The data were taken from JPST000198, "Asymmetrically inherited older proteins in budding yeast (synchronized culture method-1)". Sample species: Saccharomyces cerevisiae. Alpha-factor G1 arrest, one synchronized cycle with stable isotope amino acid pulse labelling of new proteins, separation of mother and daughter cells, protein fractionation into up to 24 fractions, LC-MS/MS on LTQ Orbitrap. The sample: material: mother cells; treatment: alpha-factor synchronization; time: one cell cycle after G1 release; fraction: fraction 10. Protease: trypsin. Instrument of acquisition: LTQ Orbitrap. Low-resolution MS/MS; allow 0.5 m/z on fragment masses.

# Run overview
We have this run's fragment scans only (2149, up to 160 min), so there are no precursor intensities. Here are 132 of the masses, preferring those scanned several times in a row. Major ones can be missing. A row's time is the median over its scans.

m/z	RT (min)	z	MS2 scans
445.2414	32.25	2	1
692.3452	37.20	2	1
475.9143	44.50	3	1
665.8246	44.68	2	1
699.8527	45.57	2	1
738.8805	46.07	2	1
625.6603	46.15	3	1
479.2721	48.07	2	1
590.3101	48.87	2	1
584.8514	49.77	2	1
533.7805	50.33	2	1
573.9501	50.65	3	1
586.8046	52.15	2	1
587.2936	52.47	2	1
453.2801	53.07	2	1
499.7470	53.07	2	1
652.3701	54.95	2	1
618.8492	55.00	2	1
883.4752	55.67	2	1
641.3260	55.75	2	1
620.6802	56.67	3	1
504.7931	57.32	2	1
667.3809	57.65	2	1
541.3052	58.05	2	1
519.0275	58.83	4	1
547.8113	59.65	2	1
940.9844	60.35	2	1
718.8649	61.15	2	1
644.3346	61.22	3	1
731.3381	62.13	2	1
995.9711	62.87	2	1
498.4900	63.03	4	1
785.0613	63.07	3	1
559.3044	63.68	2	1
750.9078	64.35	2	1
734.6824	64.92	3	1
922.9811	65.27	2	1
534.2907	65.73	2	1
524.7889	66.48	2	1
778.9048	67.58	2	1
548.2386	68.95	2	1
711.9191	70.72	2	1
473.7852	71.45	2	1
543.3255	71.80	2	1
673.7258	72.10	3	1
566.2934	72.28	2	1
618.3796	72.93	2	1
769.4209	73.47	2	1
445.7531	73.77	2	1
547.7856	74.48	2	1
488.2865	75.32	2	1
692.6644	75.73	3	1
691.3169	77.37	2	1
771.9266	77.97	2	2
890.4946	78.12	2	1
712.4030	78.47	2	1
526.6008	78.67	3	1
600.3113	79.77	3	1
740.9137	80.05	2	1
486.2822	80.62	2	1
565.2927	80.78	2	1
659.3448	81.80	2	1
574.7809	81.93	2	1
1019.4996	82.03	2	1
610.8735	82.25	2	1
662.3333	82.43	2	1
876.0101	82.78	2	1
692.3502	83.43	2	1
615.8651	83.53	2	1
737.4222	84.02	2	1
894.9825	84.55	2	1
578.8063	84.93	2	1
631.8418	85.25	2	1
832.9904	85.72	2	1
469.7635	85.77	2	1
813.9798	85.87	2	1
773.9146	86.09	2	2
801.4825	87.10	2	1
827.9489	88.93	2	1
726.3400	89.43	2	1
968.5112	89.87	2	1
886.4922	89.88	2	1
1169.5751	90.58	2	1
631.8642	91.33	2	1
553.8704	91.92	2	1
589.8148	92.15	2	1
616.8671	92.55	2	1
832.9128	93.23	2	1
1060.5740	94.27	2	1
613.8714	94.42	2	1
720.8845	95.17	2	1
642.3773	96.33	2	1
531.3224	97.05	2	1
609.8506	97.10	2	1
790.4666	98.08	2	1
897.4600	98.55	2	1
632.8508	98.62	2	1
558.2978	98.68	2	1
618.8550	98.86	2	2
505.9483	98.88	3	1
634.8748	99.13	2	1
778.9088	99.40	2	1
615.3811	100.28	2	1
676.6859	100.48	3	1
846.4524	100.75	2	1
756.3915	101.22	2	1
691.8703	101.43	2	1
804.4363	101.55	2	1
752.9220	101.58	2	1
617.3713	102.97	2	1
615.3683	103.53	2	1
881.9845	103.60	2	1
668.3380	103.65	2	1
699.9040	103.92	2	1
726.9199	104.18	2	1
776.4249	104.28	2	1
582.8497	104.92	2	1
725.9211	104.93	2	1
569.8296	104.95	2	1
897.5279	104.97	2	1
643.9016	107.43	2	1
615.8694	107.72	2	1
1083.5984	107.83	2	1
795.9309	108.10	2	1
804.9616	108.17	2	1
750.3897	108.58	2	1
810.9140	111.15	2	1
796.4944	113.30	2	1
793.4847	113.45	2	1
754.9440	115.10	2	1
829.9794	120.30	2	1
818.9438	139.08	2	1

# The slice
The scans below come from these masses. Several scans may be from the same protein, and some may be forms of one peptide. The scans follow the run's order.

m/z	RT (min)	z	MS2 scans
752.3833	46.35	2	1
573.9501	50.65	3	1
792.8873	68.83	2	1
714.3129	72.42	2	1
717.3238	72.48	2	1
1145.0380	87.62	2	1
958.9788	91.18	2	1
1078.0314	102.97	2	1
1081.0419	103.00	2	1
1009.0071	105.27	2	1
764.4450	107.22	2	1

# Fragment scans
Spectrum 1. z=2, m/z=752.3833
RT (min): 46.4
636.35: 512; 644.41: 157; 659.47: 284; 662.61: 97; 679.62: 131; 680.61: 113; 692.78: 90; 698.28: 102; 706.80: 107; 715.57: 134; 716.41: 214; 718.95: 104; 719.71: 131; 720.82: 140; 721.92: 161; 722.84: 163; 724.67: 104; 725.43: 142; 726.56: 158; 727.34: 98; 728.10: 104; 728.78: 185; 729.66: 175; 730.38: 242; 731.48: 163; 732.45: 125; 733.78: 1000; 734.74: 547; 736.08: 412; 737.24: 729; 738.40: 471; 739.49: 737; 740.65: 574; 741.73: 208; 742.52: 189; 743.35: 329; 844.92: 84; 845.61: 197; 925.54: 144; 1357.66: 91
Candidates: no peptide assigned

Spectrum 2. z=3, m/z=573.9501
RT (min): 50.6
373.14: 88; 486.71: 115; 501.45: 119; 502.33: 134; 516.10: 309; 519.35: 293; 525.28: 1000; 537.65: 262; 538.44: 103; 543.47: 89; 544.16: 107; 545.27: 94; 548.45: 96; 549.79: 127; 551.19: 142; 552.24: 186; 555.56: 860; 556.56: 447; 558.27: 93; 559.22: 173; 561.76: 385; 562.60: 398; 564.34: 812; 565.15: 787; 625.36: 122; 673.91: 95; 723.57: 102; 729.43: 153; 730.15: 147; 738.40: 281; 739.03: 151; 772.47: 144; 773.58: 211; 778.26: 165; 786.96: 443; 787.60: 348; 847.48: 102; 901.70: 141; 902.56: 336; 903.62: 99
Candidates:
1. FPENHFTSEENLKK: firm
Protein: Mitochondrial protein import protein MAS5 (YDJ1, P25491)
Marked peaks: 502.33 = y4 | 525.28 = y13+++ or b13+++ | 548.45 = y9++ | 625.36 = b5 | 673.91 = y11++ | 723.57 = b12++ | 738.40 = y12++ | 772.47 = b6 | 786.96 = y13++ | 787.60 = b13++ | 847.48 = y7

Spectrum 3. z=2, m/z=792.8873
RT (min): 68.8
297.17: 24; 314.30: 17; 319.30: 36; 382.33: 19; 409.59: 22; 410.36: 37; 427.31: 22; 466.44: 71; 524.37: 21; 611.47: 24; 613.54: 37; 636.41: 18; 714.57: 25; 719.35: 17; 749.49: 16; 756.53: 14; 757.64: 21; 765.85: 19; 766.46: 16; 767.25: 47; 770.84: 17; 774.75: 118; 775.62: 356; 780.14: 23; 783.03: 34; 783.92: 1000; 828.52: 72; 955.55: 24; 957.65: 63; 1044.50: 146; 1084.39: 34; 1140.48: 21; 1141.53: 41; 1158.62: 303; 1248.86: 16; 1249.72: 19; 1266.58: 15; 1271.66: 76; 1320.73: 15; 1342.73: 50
Candidates:
1. QNAINSENTFFATK: firm
Protein: Iron-sulfur cluster biogenesis chaperone, mitochondrial (SSQ1, Q05931)
Marked peaks: 297.17 = b3-NH3 | 319.30 = y3 | 410.36 = b4-NH3 | 427.31 = b4 | 466.44 = y4 | 524.37 = b5-NH3 | 611.47 = b6-NH3 | 613.54 = y5 | 714.57 = y6 | 783.92 = precursor-H2O++ | 828.52 = y7 | 955.55 = b9-NH3 | 957.65 = y8 | 1044.50 = y9 | 1140.48 = y10-H2O | 1141.53 = y10-NH3 | 1158.62 = y10 | 1266.58 = b11 | 1271.66 = y11 | 1342.73 = y12

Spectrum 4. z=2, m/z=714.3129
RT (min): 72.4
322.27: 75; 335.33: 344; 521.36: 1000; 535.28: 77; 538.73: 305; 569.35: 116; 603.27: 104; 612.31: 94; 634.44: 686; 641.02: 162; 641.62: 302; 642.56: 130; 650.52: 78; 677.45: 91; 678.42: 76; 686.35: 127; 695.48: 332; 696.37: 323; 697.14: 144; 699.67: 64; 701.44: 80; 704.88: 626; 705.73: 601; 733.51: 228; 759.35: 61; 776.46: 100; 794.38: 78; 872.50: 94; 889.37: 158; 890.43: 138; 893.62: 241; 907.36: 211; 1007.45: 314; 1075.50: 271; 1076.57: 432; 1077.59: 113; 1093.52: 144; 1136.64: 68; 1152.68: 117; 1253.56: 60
Candidates:
1. FGSENC(+57.02)VLWC(+57.02)R: firm
Protein: Epsin-1 (ENT1, Q12518) (or a close relative)
Marked peaks: 335.33 = y2 | 521.36 = y3 | 535.28 = b5 | 612.31 = y9++ | 634.44 = y4 | 641.02 = y10++ | 677.45 = b6-H2O | 695.48 = b6 | 704.88 = precursor-H2O++ | 733.51 = y5 | 776.46 = b7-H2O | 794.38 = b7 | 889.37 = b8-H2O | 893.62 = y6 | 907.36 = b8 | 1007.45 = y7 | 1075.50 = b9-H2O | 1076.57 = b9-NH3 | 1077.59 = b9-NH3 iso1 | 1093.52 = b9 | 1136.64 = y8 | 1253.56 = b10

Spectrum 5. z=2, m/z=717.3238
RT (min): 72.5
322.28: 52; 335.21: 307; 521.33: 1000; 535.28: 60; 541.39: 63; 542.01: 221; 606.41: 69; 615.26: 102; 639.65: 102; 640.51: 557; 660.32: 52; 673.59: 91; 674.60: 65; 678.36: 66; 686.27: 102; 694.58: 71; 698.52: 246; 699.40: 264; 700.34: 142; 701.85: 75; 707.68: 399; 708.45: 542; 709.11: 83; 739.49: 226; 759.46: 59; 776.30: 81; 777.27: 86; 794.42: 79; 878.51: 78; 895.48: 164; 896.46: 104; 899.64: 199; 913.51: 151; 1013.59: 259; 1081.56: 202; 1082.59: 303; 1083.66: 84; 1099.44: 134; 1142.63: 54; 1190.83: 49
Relative to scan 4, the neutral mass is about 6.02 Da heavier. Recurring here: scan 4's b5 and b7. Moved by the same mass: that scan's y4 to 640.51, y5 to 739.49, y6 to 899.64, y7 to 1013.59, y8 to 1142.63.
Candidates:
1. FGSENC(+57.02)VLWC(+57.02)R(+6.02): firm
Protein: Epsin-1 (ENT1, Q12518) (or a close relative)
Marked peaks: 535.28 = b5 | 606.41 = y9-H2O++ | 615.26 = y9++ | 640.51 = y4 | 678.36 = b6-NH3 | 708.45 = precursor-H2O++ | 739.49 = y5 | 776.30 = b7-H2O | 777.27 = b7-NH3 | 794.42 = b7 | 899.64 = y6 | 1013.59 = y7 | 1142.63 = y8

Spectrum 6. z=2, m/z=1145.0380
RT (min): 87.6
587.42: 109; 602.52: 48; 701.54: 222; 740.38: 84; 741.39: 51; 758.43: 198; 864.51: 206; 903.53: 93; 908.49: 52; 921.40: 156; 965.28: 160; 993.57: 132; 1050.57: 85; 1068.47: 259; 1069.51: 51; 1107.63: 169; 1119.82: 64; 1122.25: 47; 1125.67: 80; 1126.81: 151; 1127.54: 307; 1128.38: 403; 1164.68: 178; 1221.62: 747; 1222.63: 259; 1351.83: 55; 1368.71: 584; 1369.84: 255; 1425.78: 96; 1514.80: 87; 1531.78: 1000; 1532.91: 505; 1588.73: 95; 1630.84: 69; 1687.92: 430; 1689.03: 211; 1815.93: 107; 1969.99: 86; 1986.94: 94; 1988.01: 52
Candidates:
1. TC(+57.02)VLQGVYFGGNEYNGNLGAR: firm
Protein: Zinc-regulated transporter 1 (ZRT1, P32804)
Marked peaks: 587.42 = y6 | 701.54 = y7 | 740.38 = b7-H2O | 758.43 = b7 | 864.51 = y8 | 903.53 = b8-H2O | 908.49 = y17++ | 921.40 = b8 | 965.28 = y18++ | 993.57 = y9 | 1050.57 = b9-H2O | 1068.47 = b9 | 1069.51 = b9 iso1 | 1107.63 = y10 | 1125.67 = b10 | 1164.68 = y11 or b11-H2O | 1221.62 = y12 | 1222.63 = y12 iso1 | 1351.83 = y13-NH3 | 1368.71 = y13 | 1369.84 = y13 iso1 | 1425.78 = b13 | 1514.80 = y14-NH3 | 1531.78 = y14 | 1532.91 = y14 iso1 | 1588.73 = b14 | 1630.84 = y15 | 1687.92 = y16 | 1689.03 = y16 iso1 | 1815.93 = y17 | 1969.99 = b18-NH3 | 1986.94 = b18 | 1988.01 = b18 iso1

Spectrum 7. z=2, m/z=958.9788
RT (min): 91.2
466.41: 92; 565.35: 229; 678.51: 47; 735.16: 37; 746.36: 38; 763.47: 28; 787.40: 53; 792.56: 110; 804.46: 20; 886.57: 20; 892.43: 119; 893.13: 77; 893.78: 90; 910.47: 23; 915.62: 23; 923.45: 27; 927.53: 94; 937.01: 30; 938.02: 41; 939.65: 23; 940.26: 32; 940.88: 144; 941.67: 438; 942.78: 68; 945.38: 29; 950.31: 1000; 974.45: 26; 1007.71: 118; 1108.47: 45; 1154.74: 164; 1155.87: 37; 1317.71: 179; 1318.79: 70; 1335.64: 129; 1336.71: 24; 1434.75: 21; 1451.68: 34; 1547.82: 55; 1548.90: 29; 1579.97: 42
Candidates:
1. QQITEYFNTNIVQYR: firm
Protein: Phosphatidylinositol 4-kinase STT4 (STT4, P37297)
Marked peaks: 466.41 = y3 | 565.35 = y4 | 678.51 = y5 | 746.36 = b6-NH3 | 763.47 = b6 | 792.56 = y6 | 892.43 = b7-H2O | 893.78 = y7 | 910.47 = b7 | 950.31 = precursor-H2O++ | 1007.71 = y8 | 1108.47 = b9-NH3 | 1154.74 = y9 | 1155.87 = y9 iso1 | 1317.71 = y10 | 1318.79 = y10 iso1 | 1335.64 = b11-NH3 | 1336.71 = b11-NH3 iso1 | 1434.75 = b12-NH3 | 1451.68 = b12 | 1547.82 = y12 | 1548.90 = y12 iso1 | 1579.97 = b13

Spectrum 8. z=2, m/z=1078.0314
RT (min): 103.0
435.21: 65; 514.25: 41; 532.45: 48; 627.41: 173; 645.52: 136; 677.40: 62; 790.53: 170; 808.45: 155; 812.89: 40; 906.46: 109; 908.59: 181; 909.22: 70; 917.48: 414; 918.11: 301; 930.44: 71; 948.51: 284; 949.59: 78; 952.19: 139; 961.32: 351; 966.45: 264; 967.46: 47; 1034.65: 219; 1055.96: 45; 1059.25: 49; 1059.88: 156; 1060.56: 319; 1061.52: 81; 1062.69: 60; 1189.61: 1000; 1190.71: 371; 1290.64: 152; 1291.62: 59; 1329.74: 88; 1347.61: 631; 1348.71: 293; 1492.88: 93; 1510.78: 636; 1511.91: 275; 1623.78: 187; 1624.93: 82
Candidates:
1. SFSPIIYGTPWTQELC(+57.02)QK: firm
Protein: Dolichyl-phosphate-mannose--protein mannosyltransferase 1 (PMT1, P33775)
Marked peaks: 435.21 = y3 | 514.25 = b5-H2O | 532.45 = b5 | 627.41 = b6-H2O | 645.52 = b6 | 677.40 = y5 | 790.53 = b7-H2O | 808.45 = b7 | 812.89 = y13++ | 906.46 = y7 | 908.59 = y15-H2O++ | 917.48 = y15++ | 948.51 = b9-H2O | 949.59 = b9-H2O iso1 | 952.19 = y16-H2O++ | 961.32 = y16++ | 966.45 = b9 | 967.46 = b9 iso1 | 1034.65 = y17++ | 1189.61 = y9 | 1190.71 = y9 iso1 | 1290.64 = y10 | 1291.62 = y10 iso1 | 1329.74 = y11-H2O | 1347.61 = y11 | 1348.71 = y11 iso1 | 1510.78 = y12 | 1511.91 = y12 iso1 | 1623.78 = y13 | 1624.93 = y13 iso1

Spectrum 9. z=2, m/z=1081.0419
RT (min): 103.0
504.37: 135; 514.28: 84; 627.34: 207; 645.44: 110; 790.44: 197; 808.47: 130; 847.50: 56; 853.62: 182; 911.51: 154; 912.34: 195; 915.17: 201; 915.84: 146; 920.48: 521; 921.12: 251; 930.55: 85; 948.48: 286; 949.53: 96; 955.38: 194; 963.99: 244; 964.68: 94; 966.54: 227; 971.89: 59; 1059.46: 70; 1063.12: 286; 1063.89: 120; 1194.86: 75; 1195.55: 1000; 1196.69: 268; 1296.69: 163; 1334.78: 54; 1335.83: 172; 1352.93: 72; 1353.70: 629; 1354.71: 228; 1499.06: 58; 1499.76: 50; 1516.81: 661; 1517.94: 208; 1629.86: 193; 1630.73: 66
Against scan 8, the neutral mass is about 6.02 Da heavier. Recurring here: scan 8's b6, b7 and b9. Shifted by that mass: that scan's y7 to 912.34, y9 to 1195.55, y10 to 1296.69, y11 to 1353.70, y12 to 1516.81.
Candidates:
1. SFSPIIYGTPWTQELC(+57.02)QK(+6.02): firm
Protein: Dolichyl-phosphate-mannose--protein mannosyltransferase 1 (PMT1, P33775)
Marked peaks: 504.37 = a5 | 514.28 = b5-H2O | 627.34 = b6-H2O | 645.44 = b6 | 790.44 = b7-H2O | 808.47 = b7 | 847.50 = b8-H2O | 911.51 = y15-H2O++ | 912.34 = y7 | 920.48 = y15++ | 948.48 = b9-H2O | 949.53 = b9-H2O iso1 | 963.99 = y16++ | 966.54 = b9 | 1195.55 = y9 | 1196.69 = y9 iso1 | 1296.69 = y10 | 1353.70 = y11 | 1354.71 = y11 iso1 | 1499.76 = y12-NH3 | 1516.81 = y12 | 1517.94 = y12 iso1 | 1629.86 = y13 | 1630.73 = y13 iso1

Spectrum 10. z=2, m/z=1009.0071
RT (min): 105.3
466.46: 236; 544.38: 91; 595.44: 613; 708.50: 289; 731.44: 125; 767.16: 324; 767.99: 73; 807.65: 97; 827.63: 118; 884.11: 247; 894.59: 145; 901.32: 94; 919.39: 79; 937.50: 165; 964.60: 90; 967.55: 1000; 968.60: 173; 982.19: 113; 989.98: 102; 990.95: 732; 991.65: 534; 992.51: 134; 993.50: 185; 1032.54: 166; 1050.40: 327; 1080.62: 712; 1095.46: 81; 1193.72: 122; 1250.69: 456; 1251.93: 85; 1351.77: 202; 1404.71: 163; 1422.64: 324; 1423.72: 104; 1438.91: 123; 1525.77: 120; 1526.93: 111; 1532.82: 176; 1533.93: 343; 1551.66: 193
Candidates:
1. SYIQSSTGLLC(+57.02)VIEFSGR: firm
Protein: Oxysterol-binding protein homolog 4 (KES1, P35844)
Marked peaks: 466.46 = y4 | 595.44 = y5 | 708.50 = y6 | 767.16 = b7 | 767.99 = b7 iso1 | 807.65 = y7 | 827.63 = y15++ | 884.11 = y16++ | 919.39 = b9-H2O | 937.50 = b9 | 967.55 = y8 | 968.60 = y8 iso1 | 1032.54 = b10-H2O | 1050.40 = b10 | 1080.62 = y9 | 1193.72 = y10 | 1250.69 = y11 | 1351.77 = y12 | 1404.71 = b13-H2O | 1422.64 = b13 | 1423.72 = b13 iso1 | 1438.91 = y13 | 1525.77 = y14 | 1526.93 = y14 iso1 | 1533.93 = b14-H2O | 1551.66 = b14

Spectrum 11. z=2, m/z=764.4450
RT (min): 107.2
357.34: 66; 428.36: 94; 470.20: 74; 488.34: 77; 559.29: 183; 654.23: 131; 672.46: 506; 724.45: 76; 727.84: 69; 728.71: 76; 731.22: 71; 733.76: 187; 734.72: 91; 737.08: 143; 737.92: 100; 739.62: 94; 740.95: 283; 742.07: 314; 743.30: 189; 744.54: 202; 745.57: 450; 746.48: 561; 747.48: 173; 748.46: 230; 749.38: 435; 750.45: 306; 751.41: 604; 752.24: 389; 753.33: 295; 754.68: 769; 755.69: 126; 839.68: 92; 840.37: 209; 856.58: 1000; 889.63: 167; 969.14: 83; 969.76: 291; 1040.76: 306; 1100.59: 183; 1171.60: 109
Candidates:
1. SSAEIAIPALFAPLK: good
Protein: Protein phosphatase methylesterase 1 (PPE1, P38796)
Marked peaks: 357.34 = y3 | 428.36 = y4 | 470.20 = b5-H2O | 488.34 = b5 | 559.29 = b6 | 672.46 = b7 | 751.41 = b8-H2O | 840.37 = b9 | 856.58 = y8 | 969.76 = y9 | 1040.76 = y10 | 1100.59 = b11 | 1171.60 = b12

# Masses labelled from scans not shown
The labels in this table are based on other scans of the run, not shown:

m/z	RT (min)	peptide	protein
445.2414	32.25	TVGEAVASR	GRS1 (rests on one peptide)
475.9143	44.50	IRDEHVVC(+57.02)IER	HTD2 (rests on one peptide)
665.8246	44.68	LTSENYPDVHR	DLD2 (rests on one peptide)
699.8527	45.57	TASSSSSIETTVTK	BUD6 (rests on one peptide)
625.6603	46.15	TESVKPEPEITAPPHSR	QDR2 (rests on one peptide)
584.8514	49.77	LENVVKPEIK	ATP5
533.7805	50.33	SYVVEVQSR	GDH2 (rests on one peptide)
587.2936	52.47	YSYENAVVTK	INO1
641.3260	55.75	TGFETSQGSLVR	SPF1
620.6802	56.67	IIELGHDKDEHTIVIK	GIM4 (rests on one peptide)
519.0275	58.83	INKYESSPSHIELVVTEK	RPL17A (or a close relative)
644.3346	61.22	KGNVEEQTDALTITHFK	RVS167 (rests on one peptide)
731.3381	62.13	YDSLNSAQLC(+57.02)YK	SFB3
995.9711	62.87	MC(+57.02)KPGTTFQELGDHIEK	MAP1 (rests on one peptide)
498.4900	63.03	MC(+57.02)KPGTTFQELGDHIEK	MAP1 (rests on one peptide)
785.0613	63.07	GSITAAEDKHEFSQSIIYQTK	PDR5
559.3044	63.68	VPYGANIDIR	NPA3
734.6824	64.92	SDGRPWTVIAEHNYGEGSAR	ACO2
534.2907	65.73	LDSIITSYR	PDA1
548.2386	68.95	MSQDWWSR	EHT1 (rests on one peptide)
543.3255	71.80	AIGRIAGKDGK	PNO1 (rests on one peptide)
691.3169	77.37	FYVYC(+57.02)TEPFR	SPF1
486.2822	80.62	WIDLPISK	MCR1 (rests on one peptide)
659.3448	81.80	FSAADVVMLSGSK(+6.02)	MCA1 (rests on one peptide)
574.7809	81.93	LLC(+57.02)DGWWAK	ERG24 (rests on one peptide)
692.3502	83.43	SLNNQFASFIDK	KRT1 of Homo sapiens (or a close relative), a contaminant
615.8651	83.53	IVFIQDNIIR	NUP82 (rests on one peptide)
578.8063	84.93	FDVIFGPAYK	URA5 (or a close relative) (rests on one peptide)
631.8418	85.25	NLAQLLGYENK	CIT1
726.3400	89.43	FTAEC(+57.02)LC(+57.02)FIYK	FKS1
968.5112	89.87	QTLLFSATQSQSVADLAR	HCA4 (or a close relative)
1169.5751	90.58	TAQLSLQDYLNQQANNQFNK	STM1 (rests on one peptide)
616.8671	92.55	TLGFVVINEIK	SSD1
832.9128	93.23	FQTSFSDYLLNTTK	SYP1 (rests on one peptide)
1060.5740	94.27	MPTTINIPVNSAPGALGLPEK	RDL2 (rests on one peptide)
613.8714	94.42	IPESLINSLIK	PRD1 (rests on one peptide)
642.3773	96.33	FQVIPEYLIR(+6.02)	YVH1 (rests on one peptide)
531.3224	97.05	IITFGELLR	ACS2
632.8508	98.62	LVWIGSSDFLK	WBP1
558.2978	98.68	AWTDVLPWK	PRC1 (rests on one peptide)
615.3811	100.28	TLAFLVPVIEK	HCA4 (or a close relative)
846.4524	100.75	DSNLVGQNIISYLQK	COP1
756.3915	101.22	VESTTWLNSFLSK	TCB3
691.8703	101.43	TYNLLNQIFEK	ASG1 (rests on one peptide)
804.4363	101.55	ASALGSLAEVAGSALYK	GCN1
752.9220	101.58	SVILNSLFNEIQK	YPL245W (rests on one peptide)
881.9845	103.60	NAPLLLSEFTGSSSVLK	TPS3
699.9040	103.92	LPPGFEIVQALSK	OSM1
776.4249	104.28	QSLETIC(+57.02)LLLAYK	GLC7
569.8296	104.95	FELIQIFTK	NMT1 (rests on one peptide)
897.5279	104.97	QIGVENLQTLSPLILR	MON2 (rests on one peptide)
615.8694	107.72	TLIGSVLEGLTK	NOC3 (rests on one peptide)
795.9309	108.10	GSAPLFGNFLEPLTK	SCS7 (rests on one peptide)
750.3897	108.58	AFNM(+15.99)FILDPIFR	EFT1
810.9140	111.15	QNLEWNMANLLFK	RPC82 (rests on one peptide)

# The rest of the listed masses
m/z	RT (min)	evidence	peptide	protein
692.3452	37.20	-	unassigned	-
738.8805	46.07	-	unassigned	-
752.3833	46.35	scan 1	unassigned	-
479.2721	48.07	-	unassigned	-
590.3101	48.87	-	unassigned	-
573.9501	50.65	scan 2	FPENHFTSEENLKK	YDJ1
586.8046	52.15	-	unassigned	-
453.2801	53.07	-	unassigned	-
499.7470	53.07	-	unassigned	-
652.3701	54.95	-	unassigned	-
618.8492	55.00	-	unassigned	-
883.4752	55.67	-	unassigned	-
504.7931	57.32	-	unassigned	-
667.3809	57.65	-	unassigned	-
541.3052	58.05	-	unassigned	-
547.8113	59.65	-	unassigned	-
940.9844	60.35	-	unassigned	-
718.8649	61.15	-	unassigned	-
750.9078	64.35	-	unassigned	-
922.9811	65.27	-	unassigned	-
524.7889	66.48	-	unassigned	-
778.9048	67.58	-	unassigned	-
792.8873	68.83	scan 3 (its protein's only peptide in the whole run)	QNAINSENTFFATK	SSQ1 (rests on one peptide)
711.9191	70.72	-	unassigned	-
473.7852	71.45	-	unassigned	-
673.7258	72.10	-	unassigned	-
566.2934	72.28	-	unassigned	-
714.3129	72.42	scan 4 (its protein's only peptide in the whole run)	FGSENC(+57.02)VLWC(+57.02)R	ENT1 (or a close relative) (rests on one peptide)
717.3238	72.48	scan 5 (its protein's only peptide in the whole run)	FGSENC(+57.02)VLWC(+57.02)R(+6.02)	ENT1 (or a close relative) (rests on one peptide)
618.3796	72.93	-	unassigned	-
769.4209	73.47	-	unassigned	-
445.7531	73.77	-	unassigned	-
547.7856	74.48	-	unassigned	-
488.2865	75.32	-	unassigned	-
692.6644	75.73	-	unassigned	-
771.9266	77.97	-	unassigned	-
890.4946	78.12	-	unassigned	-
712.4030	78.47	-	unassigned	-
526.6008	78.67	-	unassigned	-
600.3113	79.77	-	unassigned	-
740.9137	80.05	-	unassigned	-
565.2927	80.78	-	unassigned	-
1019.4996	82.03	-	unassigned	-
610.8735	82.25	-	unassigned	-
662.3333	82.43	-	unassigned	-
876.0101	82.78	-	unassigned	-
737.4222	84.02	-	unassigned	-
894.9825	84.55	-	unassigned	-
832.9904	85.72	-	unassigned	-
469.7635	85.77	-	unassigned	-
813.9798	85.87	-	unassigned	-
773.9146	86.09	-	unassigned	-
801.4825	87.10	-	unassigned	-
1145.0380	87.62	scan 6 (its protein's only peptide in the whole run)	TC(+57.02)VLQGVYFGGNEYNGNLGAR	ZRT1 (rests on one peptide)
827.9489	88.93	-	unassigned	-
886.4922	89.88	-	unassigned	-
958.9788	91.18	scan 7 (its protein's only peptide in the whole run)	QQITEYFNTNIVQYR	STT4 (rests on one peptide)
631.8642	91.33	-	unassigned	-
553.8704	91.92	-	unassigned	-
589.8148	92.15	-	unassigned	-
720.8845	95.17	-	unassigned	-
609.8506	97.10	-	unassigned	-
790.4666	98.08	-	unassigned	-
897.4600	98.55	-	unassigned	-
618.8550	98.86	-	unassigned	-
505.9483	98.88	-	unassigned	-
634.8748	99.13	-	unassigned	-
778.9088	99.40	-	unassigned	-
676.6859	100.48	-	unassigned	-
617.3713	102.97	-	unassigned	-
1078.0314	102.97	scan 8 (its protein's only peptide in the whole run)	SFSPIIYGTPWTQELC(+57.02)QK	PMT1 (rests on one peptide)
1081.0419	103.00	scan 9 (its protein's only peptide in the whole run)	SFSPIIYGTPWTQELC(+57.02)QK(+6.02)	PMT1 (rests on one peptide)
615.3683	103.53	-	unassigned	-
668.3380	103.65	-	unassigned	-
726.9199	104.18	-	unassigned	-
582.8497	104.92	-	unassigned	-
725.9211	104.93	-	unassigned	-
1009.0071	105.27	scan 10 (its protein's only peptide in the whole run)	SYIQSSTGLLC(+57.02)VIEFSGR	KES1 (rests on one peptide)
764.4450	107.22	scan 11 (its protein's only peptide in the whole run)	SSAEIAIPALFAPLK	PPE1 (rests on one peptide)
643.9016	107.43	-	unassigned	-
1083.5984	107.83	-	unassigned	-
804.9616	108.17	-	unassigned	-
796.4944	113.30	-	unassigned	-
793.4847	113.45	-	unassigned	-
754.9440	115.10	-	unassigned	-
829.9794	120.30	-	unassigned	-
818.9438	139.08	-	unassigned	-